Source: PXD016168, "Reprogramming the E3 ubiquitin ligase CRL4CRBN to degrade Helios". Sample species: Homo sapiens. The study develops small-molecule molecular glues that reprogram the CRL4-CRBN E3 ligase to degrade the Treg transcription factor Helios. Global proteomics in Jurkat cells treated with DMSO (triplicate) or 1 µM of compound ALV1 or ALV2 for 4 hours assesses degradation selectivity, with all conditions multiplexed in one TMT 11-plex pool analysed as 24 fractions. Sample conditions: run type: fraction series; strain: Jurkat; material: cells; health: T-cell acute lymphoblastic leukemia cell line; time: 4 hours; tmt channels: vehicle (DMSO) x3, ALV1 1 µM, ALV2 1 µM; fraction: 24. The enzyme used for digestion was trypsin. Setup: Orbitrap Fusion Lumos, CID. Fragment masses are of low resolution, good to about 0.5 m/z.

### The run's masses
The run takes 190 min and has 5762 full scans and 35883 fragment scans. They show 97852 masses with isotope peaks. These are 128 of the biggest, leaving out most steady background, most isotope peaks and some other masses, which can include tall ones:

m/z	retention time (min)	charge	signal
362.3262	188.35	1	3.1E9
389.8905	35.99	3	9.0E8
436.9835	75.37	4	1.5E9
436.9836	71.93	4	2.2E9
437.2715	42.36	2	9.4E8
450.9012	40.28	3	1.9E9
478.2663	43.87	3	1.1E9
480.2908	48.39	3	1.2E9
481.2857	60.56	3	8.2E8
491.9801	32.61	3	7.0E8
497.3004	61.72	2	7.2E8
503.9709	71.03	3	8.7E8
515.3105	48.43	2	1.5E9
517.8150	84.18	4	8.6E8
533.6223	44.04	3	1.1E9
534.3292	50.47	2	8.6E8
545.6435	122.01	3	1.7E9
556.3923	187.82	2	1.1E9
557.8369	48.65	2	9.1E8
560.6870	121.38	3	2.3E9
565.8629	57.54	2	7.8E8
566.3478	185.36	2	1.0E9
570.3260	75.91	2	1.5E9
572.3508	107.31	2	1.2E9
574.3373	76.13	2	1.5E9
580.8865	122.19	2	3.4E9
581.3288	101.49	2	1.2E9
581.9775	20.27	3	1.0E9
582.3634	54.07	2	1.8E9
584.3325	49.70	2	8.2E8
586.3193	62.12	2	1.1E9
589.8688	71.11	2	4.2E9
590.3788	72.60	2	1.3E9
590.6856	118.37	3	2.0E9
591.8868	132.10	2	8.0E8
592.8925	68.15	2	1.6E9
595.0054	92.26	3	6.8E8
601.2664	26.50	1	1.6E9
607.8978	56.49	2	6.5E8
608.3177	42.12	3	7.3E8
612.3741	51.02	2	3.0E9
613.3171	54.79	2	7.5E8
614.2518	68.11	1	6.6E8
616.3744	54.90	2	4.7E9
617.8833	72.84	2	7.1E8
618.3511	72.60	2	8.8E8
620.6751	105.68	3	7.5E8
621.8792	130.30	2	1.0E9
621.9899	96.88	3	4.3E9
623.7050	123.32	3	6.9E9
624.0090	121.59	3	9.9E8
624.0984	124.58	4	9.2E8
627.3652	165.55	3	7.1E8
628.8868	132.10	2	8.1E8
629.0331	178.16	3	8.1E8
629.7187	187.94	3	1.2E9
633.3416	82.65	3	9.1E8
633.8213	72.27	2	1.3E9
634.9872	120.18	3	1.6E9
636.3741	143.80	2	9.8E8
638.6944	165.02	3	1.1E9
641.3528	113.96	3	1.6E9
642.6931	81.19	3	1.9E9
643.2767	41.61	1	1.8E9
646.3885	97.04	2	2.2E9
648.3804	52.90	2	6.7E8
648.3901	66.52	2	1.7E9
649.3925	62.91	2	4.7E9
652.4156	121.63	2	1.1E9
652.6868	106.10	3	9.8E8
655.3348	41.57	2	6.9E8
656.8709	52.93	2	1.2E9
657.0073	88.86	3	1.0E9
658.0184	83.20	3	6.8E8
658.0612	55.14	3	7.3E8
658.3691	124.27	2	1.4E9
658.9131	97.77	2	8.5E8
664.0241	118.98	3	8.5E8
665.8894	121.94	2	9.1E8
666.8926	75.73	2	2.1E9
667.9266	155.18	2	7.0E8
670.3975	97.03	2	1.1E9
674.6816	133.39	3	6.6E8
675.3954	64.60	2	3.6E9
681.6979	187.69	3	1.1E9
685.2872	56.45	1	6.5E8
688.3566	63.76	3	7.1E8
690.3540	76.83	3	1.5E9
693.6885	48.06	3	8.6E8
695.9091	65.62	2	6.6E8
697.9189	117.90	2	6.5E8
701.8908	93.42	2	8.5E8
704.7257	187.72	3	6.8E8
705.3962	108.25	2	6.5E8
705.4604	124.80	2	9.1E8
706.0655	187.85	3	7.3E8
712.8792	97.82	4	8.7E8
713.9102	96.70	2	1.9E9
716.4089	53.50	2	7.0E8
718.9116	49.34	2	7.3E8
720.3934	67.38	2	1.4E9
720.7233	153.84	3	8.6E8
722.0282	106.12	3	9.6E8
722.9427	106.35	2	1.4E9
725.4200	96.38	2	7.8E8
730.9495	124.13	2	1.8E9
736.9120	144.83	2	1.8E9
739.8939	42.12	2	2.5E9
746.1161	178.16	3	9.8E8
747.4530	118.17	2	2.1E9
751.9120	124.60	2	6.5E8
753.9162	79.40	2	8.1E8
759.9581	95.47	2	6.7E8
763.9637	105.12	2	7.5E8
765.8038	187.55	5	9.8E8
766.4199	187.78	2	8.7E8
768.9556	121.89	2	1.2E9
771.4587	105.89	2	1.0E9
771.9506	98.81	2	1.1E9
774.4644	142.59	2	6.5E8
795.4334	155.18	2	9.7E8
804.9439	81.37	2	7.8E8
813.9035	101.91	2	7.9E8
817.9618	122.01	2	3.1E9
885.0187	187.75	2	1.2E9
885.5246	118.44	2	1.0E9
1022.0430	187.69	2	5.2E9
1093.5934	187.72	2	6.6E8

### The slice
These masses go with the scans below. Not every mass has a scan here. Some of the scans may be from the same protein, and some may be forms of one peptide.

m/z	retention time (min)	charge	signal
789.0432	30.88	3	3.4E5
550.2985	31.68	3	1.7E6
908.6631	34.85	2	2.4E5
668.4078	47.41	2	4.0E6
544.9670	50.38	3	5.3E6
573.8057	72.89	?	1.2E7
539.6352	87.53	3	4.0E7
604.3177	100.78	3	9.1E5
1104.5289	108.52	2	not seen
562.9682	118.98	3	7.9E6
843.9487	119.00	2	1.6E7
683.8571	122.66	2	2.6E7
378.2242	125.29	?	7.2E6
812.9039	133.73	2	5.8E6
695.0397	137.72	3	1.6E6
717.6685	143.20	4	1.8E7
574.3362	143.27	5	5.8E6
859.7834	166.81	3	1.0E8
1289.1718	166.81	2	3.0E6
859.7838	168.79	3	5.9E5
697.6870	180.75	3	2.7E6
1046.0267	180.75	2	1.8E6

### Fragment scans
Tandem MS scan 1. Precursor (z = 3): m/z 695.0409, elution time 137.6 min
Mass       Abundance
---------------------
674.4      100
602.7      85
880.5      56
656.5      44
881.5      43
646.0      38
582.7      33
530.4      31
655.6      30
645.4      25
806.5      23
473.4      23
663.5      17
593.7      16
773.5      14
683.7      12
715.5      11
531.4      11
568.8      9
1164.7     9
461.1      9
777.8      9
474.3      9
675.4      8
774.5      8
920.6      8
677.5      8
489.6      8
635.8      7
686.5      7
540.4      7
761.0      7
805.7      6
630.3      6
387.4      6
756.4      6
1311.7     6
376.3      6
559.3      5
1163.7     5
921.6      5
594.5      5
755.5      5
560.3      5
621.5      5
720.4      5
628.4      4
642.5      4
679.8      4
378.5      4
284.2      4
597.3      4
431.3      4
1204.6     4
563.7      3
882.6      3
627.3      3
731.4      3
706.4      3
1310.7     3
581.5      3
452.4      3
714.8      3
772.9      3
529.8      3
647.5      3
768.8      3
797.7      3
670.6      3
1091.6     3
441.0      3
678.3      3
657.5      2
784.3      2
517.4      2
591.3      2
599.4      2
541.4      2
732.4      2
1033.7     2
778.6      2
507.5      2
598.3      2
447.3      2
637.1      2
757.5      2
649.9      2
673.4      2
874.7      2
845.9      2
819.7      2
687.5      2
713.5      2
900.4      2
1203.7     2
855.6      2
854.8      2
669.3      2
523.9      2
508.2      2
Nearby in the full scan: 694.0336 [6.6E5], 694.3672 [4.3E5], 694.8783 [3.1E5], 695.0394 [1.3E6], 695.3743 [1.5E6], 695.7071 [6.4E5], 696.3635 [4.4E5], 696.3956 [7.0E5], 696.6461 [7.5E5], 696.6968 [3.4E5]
Peaks accounted for:
- y1 +K[+229.1629], 376.3
- y2 +P, 473.4
- y3 +G, 530.4
- y4 +D, 645.4
- y5 +Q, 773.5
- y6 +F, 920.6
- y6++, 461.1
- y8 +PW, 1203.7
- y8++, 602.7
- b3 +[+229.1629]-PNV, 540.4
- b6 +DPQ, 880.5
- b8 +PW, 1163.7
- b8++, 582.7
- b9 +F, 1310.7
- b11++ +QD, 777.8
- y4-NH3, 628.4
- y5-H2O, 755.5
- y5-NH3, 756.4
- y8-H2O++, 593.7
- b4 or b9++, 655.6
- y2 isotope, 474.3
- y3 isotope, 531.4
- b3 isotope, 541.4
- y5-NH3 isotope, 757.5
- y5 isotope, 774.5
- y6 isotope, 921.6
Call: [+229.1629]-PNVDPQPWFQDGPK[+229.1629]
How sure: 99%
Other contenders: none

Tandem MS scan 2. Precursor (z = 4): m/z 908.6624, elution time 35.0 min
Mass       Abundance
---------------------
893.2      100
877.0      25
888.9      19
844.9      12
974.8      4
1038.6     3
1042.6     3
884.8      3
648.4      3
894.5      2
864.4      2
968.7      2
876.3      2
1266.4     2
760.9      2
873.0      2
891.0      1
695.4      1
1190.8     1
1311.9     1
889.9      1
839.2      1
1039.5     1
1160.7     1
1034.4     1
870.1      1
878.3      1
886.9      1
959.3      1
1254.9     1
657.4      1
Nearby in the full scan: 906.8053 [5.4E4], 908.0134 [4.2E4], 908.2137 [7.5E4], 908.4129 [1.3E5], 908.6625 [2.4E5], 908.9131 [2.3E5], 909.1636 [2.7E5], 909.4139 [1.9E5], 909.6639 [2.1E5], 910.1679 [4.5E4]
Peaks accounted for: none
Call: no peptide assigned

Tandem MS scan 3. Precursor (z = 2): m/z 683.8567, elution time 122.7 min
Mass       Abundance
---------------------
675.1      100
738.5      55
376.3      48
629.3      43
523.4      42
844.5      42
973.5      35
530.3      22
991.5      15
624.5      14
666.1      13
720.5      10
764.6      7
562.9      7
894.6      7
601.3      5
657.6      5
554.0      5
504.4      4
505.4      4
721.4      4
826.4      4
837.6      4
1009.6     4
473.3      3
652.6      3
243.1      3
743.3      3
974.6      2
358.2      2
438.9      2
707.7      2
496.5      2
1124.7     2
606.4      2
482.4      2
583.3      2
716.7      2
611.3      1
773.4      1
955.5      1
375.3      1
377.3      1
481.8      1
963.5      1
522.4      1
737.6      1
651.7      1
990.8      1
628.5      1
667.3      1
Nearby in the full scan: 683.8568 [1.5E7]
Peaks accounted for:
- y1 +K[+229.1629], 376.3
- y2 +M[+15.9949], 523.4
- y6, 894.6
- y7 +D, 1009.6
- b2 +[+229.1629]-QD, 473.3
- b6, 844.5
- b7 +M[+15.9949], 991.5
- b6-H2O, 826.4
- b7-H2O, 973.5
- precursor-H2O++, 675.1
- y1 isotope, 377.3
Call: [+229.1629]-QDADGQM[+15.9949]K[+229.1629]
How sure: 30%
Other contenders: none

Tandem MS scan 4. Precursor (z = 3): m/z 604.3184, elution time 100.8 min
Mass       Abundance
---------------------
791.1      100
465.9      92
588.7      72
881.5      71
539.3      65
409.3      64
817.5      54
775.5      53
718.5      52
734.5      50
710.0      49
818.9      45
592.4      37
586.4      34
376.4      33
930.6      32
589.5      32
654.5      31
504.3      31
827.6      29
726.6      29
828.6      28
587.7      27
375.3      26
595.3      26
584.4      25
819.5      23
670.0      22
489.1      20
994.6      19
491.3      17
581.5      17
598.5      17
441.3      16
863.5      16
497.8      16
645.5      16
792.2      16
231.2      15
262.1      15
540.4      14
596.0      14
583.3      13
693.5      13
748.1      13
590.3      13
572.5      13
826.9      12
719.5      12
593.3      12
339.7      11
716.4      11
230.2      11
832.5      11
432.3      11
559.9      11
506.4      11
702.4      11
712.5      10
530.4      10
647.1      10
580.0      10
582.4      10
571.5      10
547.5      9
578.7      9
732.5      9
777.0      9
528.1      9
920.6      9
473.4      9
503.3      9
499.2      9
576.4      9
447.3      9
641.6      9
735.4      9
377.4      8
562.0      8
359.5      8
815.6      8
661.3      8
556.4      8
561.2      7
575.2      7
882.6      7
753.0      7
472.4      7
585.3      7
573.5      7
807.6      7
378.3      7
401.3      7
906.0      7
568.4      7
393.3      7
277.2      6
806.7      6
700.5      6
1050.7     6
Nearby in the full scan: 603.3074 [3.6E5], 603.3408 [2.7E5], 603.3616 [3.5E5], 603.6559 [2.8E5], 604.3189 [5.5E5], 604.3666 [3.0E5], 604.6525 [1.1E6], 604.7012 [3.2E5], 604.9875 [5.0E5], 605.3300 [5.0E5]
Peaks accounted for:
- y2 +SR, 262.1
- y3 +I, 375.3
- y4 +E, 504.3
- y6 +ET, 734.5
- y7 +F, 881.5
- y7++, 441.3
- y8 +L, 994.6
- y8++, 497.8
- y9++ +V, 547.5
- y13++, 748.1
- b3 +[+229.1629]-SGE, 503.3
- b5 +SQ, 718.5
- b6 +V, 817.5
- b7 +L, 930.6
- b7++, 465.9
- b8++ +F, 539.3
- b10++ +ET, 654.5
- b12++ +EI, 775.5
- b13++ +S, 818.9
- y6-H2O, 716.4
- b11-H2O++, 710.0
- precursor-H2O+++, 598.5
- y6 isotope, 735.4
- y7 isotope, 882.6
Call: [+229.1629]-SGESQVLFETEISR
How sure: 99%
Other contenders: none

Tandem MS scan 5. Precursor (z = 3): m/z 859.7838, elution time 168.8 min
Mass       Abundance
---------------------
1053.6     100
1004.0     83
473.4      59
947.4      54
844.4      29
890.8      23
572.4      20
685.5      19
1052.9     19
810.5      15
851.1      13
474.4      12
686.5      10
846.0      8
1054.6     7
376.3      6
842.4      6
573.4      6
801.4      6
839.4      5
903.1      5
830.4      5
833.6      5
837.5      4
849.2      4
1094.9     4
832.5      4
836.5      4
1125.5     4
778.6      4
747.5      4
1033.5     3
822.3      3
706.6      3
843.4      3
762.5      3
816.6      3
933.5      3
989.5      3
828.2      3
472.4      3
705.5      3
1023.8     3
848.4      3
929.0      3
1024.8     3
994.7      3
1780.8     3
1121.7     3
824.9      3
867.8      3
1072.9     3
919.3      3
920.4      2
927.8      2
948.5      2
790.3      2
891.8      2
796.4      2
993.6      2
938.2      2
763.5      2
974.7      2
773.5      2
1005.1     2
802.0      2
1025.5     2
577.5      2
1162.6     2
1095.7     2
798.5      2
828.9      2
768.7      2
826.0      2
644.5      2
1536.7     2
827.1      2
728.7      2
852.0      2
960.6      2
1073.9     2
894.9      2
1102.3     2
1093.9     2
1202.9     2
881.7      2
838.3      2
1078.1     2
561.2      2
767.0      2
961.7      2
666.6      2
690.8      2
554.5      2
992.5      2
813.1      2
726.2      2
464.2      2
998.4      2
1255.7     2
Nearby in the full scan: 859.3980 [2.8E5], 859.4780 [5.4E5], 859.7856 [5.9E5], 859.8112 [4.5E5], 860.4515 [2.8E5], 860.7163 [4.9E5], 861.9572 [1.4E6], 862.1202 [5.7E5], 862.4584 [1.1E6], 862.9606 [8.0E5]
Peaks accounted for:
- y1 +K[+229.1629], 376.3
- y2 +P, 473.4
- y3 +V, 572.4
- y4 +I, 685.5
- y6 +EI, 927.8
- y12++, 830.4
- b3 +[+229.1629]-VTF, 577.5
- b4 +Q, 705.5
- b5 +G, 762.5
- b8 +VGD, 1033.5
- b9 +E, 1162.6
- b14++, 890.8
- b15++ +I, 947.4
- b16++ +I, 1004.0
- b17++ +V, 1052.9
- b6-NH3, 844.4
- y2 isotope, 474.4
- y3 isotope, 573.4
- y4 isotope, 686.5
Call: [+229.1629]-VTFQGVGDEEDEDEIIVPK[+229.1629]
How sure: 99%
Other contenders: none

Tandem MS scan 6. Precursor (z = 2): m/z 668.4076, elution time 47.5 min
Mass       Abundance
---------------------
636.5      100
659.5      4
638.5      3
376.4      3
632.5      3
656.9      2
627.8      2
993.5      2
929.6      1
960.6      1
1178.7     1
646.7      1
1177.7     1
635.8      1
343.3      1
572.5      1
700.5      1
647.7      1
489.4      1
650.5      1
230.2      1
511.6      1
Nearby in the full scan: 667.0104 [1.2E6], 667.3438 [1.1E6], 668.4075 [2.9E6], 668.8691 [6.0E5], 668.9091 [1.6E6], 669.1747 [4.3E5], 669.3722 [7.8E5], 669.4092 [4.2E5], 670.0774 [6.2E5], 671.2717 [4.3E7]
Peaks accounted for:
- y1 +K[+229.1629], 376.4
- y2 +I, 489.4
- y3 +M[+15.9949], 636.5
- b1 +[+229.1629]-L, 343.3
- b3 +TQ, 572.5
- b4 +Q, 700.5
- b6 +M[+15.9949]I, 960.6
- precursor-H2O++, 659.5
Call: [+229.1629]-LTQQM[+15.9949]IK[+229.1629]
How sure: 99%
Other contenders: none

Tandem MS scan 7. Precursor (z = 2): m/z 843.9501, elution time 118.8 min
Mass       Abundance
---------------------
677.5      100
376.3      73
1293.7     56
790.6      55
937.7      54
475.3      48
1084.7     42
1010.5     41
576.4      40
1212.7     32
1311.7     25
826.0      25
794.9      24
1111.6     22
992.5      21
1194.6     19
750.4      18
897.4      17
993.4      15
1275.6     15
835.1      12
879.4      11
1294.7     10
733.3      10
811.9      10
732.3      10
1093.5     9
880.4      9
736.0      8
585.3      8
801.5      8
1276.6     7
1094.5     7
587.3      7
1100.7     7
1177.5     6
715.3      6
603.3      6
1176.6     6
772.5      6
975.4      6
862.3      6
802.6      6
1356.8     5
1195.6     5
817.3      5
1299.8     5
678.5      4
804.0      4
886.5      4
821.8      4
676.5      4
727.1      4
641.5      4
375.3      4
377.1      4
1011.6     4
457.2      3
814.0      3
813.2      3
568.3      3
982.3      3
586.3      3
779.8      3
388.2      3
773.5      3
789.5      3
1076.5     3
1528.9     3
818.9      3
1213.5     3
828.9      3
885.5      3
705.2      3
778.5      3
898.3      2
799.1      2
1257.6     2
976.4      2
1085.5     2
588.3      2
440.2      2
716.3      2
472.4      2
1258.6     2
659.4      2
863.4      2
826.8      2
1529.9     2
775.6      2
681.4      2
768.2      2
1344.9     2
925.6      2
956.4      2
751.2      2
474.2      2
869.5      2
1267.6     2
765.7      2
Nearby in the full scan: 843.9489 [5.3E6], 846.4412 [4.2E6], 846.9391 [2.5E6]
Peaks accounted for:
- y1 +K[+229.1629], 376.3
- y3 +TV, 576.4
- y4 +T, 677.5
- y5 +I, 790.6
- y6 +F, 937.7
- y7 +F, 1084.7
- y8 +Q, 1212.7
- y9 +S, 1299.8
- y10 +G, 1356.8
- y11++ +N, 736.0
- b4, 388.2
- b6 +SQ, 603.3
- b7 +F, 750.4
- b8 +F, 897.4
- b9 +I, 1010.5
- b10 +T, 1111.6
- b12 +TV, 1311.7
- y4-H2O, 659.4
- b5-H2O, 457.2
- b6-H2O, 585.3
- b7-H2O, 732.3
- b7-NH3, 733.3
- b8-H2O, 879.4
- b9-H2O, 992.5
- b10-H2O, 1093.5
- b11-H2O, 1194.6
- b12-H2O, 1293.7
- y2 or b5, 475.3
- precursor-H2O++, 835.1
- y4 isotope, 678.5
- b7 isotope, 751.2
- b8 isotope, 898.3
- b9-H2O isotope, 993.4
- b9 isotope, 1011.6
- y7 isotope, 1085.5
Call: DTNGSQFFITTVK[+229.1629]
How sure: 99%
Other contenders: none

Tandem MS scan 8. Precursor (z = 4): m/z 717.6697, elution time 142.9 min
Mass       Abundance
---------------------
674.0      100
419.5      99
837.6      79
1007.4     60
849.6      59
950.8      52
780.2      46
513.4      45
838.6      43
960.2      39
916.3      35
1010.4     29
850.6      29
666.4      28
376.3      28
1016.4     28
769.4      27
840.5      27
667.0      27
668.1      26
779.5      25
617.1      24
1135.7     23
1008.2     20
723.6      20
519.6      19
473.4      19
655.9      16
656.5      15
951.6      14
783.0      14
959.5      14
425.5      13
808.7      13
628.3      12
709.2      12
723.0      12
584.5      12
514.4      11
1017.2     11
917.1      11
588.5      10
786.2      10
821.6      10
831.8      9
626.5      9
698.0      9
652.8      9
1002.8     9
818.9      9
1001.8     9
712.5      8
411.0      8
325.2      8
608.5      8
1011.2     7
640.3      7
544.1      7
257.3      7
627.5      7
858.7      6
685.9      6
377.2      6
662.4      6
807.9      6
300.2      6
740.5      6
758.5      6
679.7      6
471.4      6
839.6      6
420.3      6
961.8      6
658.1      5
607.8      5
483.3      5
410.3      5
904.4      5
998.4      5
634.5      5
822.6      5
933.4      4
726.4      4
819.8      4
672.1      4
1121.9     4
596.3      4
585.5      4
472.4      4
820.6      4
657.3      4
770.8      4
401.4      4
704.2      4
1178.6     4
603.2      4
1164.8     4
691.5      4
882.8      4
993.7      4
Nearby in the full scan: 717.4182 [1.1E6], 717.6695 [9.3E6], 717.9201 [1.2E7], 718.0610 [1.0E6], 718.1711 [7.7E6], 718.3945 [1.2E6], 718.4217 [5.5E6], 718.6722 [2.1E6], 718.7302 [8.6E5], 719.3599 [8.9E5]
Peaks accounted for:
- y1 +K[+229.1629], 376.3
- y2 +H, 513.4
- y3 +L, 626.5
- y4 +N, 740.5
- y5 +P, 837.6
- y5++, 419.5
- y7++ +SI, 519.6
- y10++ +GTD, 655.9
- y13++ +VLI, 818.9
- y14++ +Q, 882.8
- y15++ +T, 933.4
- y16++ +G, 961.8
- y17++ +P, 1010.4
- y17+++, 674.0
- b3 +[+229.1629]-GLA, 471.4
- b4 +I, 584.5
- b6 +QH, 849.6
- b6++, 425.5
- b10++, 617.1
- b11++ +V, 666.4
- b12++ +L, 723.0
- b13++ +I, 779.5
- b15++ +GT, 858.7
- b16++ +D, 916.3
- b17++ +S, 959.5
- b18++ +I, 1016.4
- b22+++, 831.8
- y3-H2O, 608.5
- y8-NH3, 1135.7
- b18-H2O++, 1007.4
- a6, 821.6
- b5 or y11++, 712.5
- y6 or b17-H2O++, 950.8
- y1 isotope, 377.2
- y2 isotope, 514.4
- b4 isotope, 585.5
- y5 isotope, 838.6
- b6 isotope, 850.6
Call: [+229.1629]-GLAIQHPGTQVLIGTDSIPNLHK[+229.1629]
How sure: 99%
Other contenders: none

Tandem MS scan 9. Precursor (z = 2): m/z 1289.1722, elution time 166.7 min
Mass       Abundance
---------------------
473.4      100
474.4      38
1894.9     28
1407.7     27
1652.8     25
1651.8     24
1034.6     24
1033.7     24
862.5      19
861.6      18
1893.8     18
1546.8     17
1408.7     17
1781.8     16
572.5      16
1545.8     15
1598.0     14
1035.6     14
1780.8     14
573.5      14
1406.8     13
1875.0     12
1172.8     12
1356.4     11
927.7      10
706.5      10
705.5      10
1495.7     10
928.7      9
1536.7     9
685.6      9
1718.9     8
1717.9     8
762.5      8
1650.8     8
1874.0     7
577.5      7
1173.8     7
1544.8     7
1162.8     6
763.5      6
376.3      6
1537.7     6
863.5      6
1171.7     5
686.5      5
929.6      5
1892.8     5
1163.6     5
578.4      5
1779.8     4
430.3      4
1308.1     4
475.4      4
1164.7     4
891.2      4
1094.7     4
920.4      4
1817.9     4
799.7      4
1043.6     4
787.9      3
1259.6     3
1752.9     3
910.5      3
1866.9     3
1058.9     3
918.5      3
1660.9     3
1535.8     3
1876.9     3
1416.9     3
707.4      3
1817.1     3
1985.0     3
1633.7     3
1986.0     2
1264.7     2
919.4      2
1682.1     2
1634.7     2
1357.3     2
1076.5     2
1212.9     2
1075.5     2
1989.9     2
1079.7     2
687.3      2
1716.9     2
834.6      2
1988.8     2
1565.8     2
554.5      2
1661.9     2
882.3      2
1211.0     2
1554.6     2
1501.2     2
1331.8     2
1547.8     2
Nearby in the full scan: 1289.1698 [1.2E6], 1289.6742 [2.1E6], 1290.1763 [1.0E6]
The same neutral mass as scan 5, at another charge, but 2 min earlier. The peaks in common include scan 5's b5, b8, b9, y1, y2, y3, y4 and y6.
Peaks accounted for:
- y1 +K[+229.1629], 376.3
- y2 +P, 473.4
- y3 +V, 572.5
- y4 +I, 685.6
- y6 +EI, 927.7
- y8 +ED, 1171.7
- y11 +EED, 1544.8
- y13 +GD, 1716.9
- b2 +[+229.1629]-VT, 430.3
- b3 +F, 577.5
- b4 +Q, 705.5
- b5 +G, 762.5
- b6 +V, 861.6
- b7 +G, 918.5
- b8 +D, 1033.7
- b9 +E, 1162.8
- b11 +ED, 1406.8
- b12 +E, 1535.8
- b13 +D, 1650.8
- b14 +E, 1779.8
- b15 +I, 1892.8
- y3-H2O, 554.5
- b15-H2O, 1875.0
- y2 isotope, 474.4
- b9 isotope, 1163.6
Call: [+229.1629]-VTFQGVGDEEDEDEIIVPK[+229.1629]
How sure: 99%
Other contenders: none

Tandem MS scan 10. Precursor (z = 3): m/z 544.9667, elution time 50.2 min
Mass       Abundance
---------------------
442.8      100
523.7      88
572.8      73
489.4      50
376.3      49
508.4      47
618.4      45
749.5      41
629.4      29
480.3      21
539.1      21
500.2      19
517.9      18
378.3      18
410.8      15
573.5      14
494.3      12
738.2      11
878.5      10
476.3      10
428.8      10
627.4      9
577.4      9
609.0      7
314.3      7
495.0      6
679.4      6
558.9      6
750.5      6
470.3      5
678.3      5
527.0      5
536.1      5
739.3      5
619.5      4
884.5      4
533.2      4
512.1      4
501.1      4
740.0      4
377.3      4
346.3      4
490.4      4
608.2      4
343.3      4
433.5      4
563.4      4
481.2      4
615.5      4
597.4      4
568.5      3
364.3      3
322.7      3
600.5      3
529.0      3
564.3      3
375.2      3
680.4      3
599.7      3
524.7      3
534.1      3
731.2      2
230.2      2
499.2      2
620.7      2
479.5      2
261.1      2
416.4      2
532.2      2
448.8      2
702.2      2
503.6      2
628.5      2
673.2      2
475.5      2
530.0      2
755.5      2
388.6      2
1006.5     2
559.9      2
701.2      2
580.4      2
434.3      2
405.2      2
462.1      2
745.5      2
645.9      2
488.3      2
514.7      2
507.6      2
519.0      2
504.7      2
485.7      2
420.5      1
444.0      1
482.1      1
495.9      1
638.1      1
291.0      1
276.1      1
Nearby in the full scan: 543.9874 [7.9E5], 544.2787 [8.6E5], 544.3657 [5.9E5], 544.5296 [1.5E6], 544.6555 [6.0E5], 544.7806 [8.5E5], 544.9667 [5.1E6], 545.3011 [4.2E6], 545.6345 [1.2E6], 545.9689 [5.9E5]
Peaks accounted for:
- y1 +K[+229.1629], 376.3
- y2 +L, 489.4
- y3 +E, 618.4
- y4 +M, 749.5
- y4++, 375.2
- y5 +E, 878.5
- y7++ +M[+15.9949]Q, 577.4
- b1 +[+229.1629]-I, 343.3
- b2 +H, 480.3
- b3 +M[+15.9949], 627.4
- b4++ +Q, 378.3
- b5 +E, 884.5
- b5++, 442.8
- b6++ +M, 508.4
- b7++ +E, 572.8
- b8++ +L, 629.4
- precursor-H2O+++, 539.1
- y1 isotope, 377.3
- b2 isotope, 481.2
- y2 isotope, 490.4
- y3 isotope, 619.5
- b3 isotope, 628.5
- y4 isotope, 750.5
Call: [+229.1629]-IHM[+15.9949]QEMELK[+229.1629]
How sure: 99%
Other contenders: none

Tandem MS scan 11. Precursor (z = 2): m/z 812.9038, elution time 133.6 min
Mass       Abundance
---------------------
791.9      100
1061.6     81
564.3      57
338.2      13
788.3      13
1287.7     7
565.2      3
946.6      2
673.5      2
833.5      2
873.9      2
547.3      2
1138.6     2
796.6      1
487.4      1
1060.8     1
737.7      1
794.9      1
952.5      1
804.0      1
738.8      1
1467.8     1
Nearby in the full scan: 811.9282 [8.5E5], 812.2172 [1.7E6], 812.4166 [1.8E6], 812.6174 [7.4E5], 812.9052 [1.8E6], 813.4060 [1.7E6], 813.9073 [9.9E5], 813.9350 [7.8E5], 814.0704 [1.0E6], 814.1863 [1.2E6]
Peaks accounted for:
- y2 +YR, 338.2
- y4 +PE, 564.3
- b3 +[+229.1629]-GSL, 487.4
- b4 +W, 673.5
- b5 +C[+57.0215], 833.5
- b6 +I, 946.6
- b7 +D, 1061.6
- b9 +PE, 1287.7
- y4-NH3, 547.3
- y4 isotope, 565.2
Call: [+229.1629]-GSLWC[+57.0215]IDPEYR
How sure: 99%
Other contenders: none

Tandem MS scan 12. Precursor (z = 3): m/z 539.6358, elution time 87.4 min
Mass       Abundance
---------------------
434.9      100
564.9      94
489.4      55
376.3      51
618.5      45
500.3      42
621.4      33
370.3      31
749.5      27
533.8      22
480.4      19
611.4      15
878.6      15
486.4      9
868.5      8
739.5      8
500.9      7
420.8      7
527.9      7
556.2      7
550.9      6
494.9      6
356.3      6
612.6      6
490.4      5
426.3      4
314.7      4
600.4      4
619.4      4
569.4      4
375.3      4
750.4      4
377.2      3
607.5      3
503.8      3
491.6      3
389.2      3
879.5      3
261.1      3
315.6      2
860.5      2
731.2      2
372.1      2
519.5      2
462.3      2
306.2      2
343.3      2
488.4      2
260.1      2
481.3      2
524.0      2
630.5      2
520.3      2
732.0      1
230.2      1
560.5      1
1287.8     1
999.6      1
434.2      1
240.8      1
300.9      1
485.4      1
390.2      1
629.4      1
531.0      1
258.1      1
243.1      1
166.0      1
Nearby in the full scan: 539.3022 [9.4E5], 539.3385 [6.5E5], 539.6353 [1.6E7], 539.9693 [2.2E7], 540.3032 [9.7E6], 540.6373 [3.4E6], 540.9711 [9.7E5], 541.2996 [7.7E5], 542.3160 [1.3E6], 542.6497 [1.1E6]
Relative to scan 10, this peptide measures about 15.99 Da lighter. Recurring here: scan 10's b2, y1, y2, y3, y4, y4++ and y5. Moved by the same mass, divided by the ion's charge: that scan's b3 to 611.4, b4++ to 370.3, b5 to 868.5, b5++ to 434.9, b6++ to 500.3.
Peaks accounted for:
- y1 +K[+229.1629], 376.3
- y2 +L, 489.4
- y3 +E, 618.5
- y4 +M, 749.5
- y4++, 375.3
- y5 +E, 878.6
- y6++ +Q, 503.8
- y7++ +M, 569.4
- b2 +[+229.1629]-IH, 480.4
- b3 +M, 611.4
- b4 +Q, 739.5
- b4++, 370.3
- b5 +E, 868.5
- b5++, 434.9
- b6++ +M, 500.3
- b7++ +E, 564.9
- b8++ +L, 621.4
- y3-H2O, 600.4
- y6-H2O++, 494.9
- precursor-H2O+++, 533.8
- y1 isotope, 377.2
- b2 isotope, 481.3
- y2 isotope, 490.4
- b3 isotope, 612.6
- y3 isotope, 619.4
- y4 isotope, 750.4
- y5 isotope, 879.5
Call: [+229.1629]-IHMQEMELK[+229.1629]
How sure: 99%
Other contenders: none

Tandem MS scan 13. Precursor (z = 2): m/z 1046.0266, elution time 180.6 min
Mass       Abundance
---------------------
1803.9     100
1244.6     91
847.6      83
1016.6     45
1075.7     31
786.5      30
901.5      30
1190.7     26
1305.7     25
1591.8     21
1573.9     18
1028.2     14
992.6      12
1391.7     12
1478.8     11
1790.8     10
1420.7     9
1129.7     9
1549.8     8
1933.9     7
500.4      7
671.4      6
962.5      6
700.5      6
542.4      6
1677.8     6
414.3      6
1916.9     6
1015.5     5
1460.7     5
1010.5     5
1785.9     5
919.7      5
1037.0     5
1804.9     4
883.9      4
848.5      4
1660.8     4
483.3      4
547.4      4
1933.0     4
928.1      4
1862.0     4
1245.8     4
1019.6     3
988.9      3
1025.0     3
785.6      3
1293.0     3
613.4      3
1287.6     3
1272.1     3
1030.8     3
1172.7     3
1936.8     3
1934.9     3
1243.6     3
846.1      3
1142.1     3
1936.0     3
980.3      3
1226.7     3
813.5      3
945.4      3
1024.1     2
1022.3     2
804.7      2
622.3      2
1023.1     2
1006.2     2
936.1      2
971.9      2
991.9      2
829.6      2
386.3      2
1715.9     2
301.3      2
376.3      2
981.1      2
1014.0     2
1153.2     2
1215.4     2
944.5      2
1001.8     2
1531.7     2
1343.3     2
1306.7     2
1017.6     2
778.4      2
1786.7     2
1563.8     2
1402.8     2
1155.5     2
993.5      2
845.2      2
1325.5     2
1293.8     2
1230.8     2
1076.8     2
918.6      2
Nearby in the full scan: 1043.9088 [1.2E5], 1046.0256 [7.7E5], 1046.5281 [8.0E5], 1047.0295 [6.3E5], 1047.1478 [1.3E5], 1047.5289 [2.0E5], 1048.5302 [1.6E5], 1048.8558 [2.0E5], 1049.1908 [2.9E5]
Peaks accounted for:
- y4, 500.4
- y5 +L, 613.4
- y6 +S, 700.5
- y7 +F, 847.6
- y8 +D, 962.5
- y9 +L, 1075.7
- y10 +D, 1190.7
- y11 +D, 1305.7
- y12 +D, 1420.7
- y13 +E, 1549.8
- y14 +Q, 1677.8
- y15 +L, 1790.8
- b1 +[+229.1629]-A, 301.3
- b2 +L, 414.3
- b3 +Q, 542.4
- b4 +E, 671.4
- b5 +D, 786.5
- b6 +D, 901.5
- b7 +D, 1016.6
- b8 +L, 1129.7
- b9 +D, 1244.6
- b10 +F, 1391.7
- b11 +S, 1478.8
- b12 +L, 1591.8
- b14 +PD, 1803.9
- b15 +I, 1916.9
- y4-NH3, 483.3
- y8-H2O, 944.5
- y8-NH3, 945.4
- y10-H2O, 1172.7
- y11-H2O, 1287.6
- y12-H2O, 1402.8
- y13-H2O, 1531.7
- b9-H2O, 1226.7
- b11-H2O, 1460.7
- b12-H2O, 1573.9
- b14-H2O, 1785.9
- precursor-H2O++, 1037.0
- y7 isotope, 848.5
- b7 isotope, 1017.6
- y9 isotope, 1076.8
- b9 isotope, 1245.8
- y11 isotope, 1306.7
- b14-H2O isotope, 1786.7
- b14 isotope, 1804.9
Call: [+229.1629]-ALQEDDDLDFSLPDIR
How sure: 99%
Other contenders: none

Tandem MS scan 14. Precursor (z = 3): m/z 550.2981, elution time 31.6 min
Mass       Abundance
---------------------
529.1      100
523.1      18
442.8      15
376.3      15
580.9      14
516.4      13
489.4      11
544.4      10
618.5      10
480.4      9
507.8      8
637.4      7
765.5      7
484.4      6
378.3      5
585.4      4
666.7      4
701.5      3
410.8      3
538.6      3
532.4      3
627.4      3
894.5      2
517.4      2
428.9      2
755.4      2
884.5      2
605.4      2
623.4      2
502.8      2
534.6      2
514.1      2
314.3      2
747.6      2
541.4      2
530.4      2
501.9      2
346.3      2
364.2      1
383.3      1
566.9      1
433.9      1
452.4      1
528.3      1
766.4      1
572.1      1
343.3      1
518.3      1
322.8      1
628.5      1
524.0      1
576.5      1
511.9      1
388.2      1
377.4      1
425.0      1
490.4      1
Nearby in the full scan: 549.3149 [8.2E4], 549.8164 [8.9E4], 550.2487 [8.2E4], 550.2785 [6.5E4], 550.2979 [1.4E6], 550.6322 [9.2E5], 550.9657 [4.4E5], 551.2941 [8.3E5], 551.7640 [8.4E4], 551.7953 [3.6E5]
Compared with scan 10, the neutral mass is about 15.99 Da heavier. Shared peaks include scan 10's b2, b3, b4++, b5, b5++, y1, y2 and y3. Shifted by that mass, divided by the ion's charge: that scan's b6++ to 516.4, b7++ to 580.9, b8++ to 637.4, y4 to 765.5, y5 to 894.5.
Peaks accounted for:
- y1 +K[+229.1629], 376.3
- y2 +L, 489.4
- y3 +E, 618.5
- y4 +M[+15.9949], 765.5
- y5 +E, 894.5
- y7++ +M[+15.9949]Q, 585.4
- b2 +[+229.1629]-IH, 480.4
- b3 +M[+15.9949], 627.4
- b4 +Q, 755.4
- b4++, 378.3
- b5 +E, 884.5
- b5++, 442.8
- b6++ +M[+15.9949], 516.4
- b7++ +E, 580.9
- b8++ +L, 637.4
- precursor-H2O+++, 544.4
- y1 isotope, 377.4
- y2 isotope, 490.4
- b3 isotope, 628.5
- y4 isotope, 766.4
Call: [+229.1629]-IHM[+15.9949]QEM[+15.9949]ELK[+229.1629]
How sure: 99%
Other contenders: none

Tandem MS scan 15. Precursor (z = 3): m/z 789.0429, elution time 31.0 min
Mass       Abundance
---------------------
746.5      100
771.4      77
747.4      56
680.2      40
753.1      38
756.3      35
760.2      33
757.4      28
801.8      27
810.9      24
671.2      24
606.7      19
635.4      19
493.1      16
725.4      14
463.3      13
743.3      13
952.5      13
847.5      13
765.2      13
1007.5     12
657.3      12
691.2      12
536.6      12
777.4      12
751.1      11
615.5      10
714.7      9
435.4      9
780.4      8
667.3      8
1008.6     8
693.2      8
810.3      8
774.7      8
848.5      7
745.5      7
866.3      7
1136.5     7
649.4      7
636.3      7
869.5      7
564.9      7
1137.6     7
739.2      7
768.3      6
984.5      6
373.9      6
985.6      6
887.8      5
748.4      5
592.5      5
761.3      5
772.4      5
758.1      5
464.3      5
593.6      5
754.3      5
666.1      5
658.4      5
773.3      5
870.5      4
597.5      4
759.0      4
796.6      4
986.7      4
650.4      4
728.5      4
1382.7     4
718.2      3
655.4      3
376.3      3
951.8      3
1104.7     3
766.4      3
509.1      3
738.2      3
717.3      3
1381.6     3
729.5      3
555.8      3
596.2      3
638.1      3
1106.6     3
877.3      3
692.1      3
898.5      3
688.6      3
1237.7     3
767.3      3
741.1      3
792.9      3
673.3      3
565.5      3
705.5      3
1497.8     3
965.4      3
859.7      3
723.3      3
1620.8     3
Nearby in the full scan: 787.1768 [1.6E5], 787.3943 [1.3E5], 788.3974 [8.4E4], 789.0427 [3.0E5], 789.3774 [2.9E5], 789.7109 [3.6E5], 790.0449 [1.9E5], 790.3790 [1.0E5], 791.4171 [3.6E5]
Peaks accounted for:
- y1 +K[+229.1629], 376.3
- y2 +S, 463.3
- y3 +E, 592.5
- y4 +G, 649.4
- y5 +P, 746.5
- y6 +T, 847.5
- y7 +C[+57.0215], 1007.5
- y8 +E, 1136.5
- y9 +T, 1237.7
- y11 +SG, 1381.6
- y11++, 691.2
- b4, 635.4
- b6 +PH, 869.5
- b6++, 435.4
- b7 +D, 984.5
- b7++, 493.1
- b8++ +S, 536.6
- b9++ +G, 564.9
- b10++ +T, 615.5
- b11++ +E, 680.2
- b12++ +C[+57.0215], 760.2
- y5-H2O, 728.5
- b12-H2O++, 751.1
- b11-H2O++ or b11-NH3++, 671.2
- y2 isotope, 464.3
- b4 isotope, 636.3
- y4 isotope, 650.4
- y5 isotope, 747.4
- y6 isotope, 848.5
- b6 isotope, 870.5
- y7 isotope, 1008.6
Call: [+229.1629]-NFGSPHDSGTEC[+57.0215]TPGESK[+229.1629]
How sure: 99%
Other contenders: none

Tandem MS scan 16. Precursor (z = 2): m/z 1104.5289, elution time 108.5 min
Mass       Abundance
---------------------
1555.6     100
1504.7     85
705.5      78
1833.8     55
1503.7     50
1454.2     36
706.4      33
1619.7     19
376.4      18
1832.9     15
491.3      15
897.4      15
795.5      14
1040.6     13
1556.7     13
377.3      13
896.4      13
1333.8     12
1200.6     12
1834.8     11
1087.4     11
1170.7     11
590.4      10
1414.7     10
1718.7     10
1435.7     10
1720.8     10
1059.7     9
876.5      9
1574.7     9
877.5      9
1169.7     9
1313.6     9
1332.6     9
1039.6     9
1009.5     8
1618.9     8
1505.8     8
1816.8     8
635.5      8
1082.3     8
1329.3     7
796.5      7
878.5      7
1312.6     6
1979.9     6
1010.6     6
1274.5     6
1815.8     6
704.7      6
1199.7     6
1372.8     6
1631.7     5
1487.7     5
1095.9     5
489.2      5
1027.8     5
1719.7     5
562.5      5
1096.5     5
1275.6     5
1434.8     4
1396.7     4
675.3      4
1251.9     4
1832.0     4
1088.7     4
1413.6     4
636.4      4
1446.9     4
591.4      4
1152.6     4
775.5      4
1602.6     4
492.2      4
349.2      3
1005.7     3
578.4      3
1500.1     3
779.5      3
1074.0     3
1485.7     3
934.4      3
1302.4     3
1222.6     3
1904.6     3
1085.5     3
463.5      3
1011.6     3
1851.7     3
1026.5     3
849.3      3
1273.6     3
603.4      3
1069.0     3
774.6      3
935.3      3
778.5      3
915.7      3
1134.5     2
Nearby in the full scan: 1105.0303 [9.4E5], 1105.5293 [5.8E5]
Peaks accounted for:
- y1 +K[+229.1629], 376.4
- y3 +SD, 578.4
- y4 +G, 635.5
- y5 +C[+57.0215], 795.5
- y6 +T, 896.4
- y7 +L, 1009.5
- y8 +C[+57.0215], 1169.7
- y9 +Y, 1332.6
- y11 +GN, 1503.7
- y12 +D, 1618.9
- y14 +NV, 1832.0
- b1 +[+229.1629]-F, 377.3
- b3 +NV, 590.4
- b4 +D, 705.5
- b6 +GN, 876.5
- b7 +Y, 1039.6
- b8 +C[+57.0215], 1199.7
- b9 +L, 1312.6
- b10 +T, 1413.6
- b14, 1832.9
- y5-NH3, 778.5
- y8-NH3, 1152.6
- y11-H2O, 1485.7
- b10-NH3, 1396.7
- b11-H2O, 1555.6
- b14-NH3, 1815.8
- a1, 349.2
- a3, 562.5
- b2 or y2, 491.3
- b3 isotope, 591.4
- y4 isotope, 636.4
- b4 isotope, 706.4
- y5 isotope, 796.5
- y7 isotope, 1010.6
- b14-NH3 isotope, 1816.8
Call: [+229.1629]-FNVDGNYC[+57.0215]LTC[+57.0215]GSDK[+229.1629]
How sure: 99%
Other contenders: none

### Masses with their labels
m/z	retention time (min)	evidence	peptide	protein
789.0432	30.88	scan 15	[+229.1629]-NFGSPHDSGTEC[+57.0215]TPGESK[+229.1629]	ADAM10
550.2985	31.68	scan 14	[+229.1629]-IHM[+15.9949]QEM[+15.9949]ELK[+229.1629]	REPS1
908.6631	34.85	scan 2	no label	-
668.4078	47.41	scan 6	[+229.1629]-LTQQM[+15.9949]IK[+229.1629]	ROCK2
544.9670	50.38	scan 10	[+229.1629]-IHM[+15.9949]QEMELK[+229.1629]	REPS1
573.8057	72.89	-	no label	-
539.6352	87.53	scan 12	[+229.1629]-IHMQEMELK[+229.1629]	REPS1
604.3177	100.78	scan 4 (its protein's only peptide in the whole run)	[+229.1629]-SGESQVLFETEISR	HSPA13 (rests on one peptide)
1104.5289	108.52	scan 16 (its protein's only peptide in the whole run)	[+229.1629]-FNVDGNYC[+57.0215]LTC[+57.0215]GSDK[+229.1629]	WDR83 (rests on one peptide)
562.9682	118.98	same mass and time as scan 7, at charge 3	DTNGSQFFITTVK[+229.1629]	PPIB
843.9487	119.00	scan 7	DTNGSQFFITTVK[+229.1629]	PPIB
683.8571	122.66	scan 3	[+229.1629]-QDADGQM[+15.9949]K[+229.1629] (only a guess)	ROCK2, if the peptide is right
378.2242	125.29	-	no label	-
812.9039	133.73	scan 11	[+229.1629]-GSLWC[+57.0215]IDPEYR	FOXN3
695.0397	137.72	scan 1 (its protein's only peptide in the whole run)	[+229.1629]-PNVDPQPWFQDGPK[+229.1629]	LIMD1 (rests on one peptide)
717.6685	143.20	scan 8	[+229.1629]-GLAIQHPGTQVLIGTDSIPNLHK[+229.1629]	UBR4
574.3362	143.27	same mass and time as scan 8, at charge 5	[+229.1629]-GLAIQHPGTQVLIGTDSIPNLHK[+229.1629]	UBR4
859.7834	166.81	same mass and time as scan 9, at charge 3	[+229.1629]-VTFQGVGDEEDEDEIIVPK[+229.1629]	CD2BP2
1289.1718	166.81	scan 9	[+229.1629]-VTFQGVGDEEDEDEIIVPK[+229.1629]	CD2BP2
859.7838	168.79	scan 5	[+229.1629]-VTFQGVGDEEDEDEIIVPK[+229.1629]	CD2BP2
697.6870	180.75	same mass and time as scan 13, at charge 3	[+229.1629]-ALQEDDDLDFSLPDIR	FOXN3
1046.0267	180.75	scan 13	[+229.1629]-ALQEDDDLDFSLPDIR	FOXN3

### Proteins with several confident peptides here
- Scans 11 and 13: 2 peptides of Forkhead box protein N3 (FOXN3, O00409). These scans cover residues 34-49 and 186-196 of its 490 residues.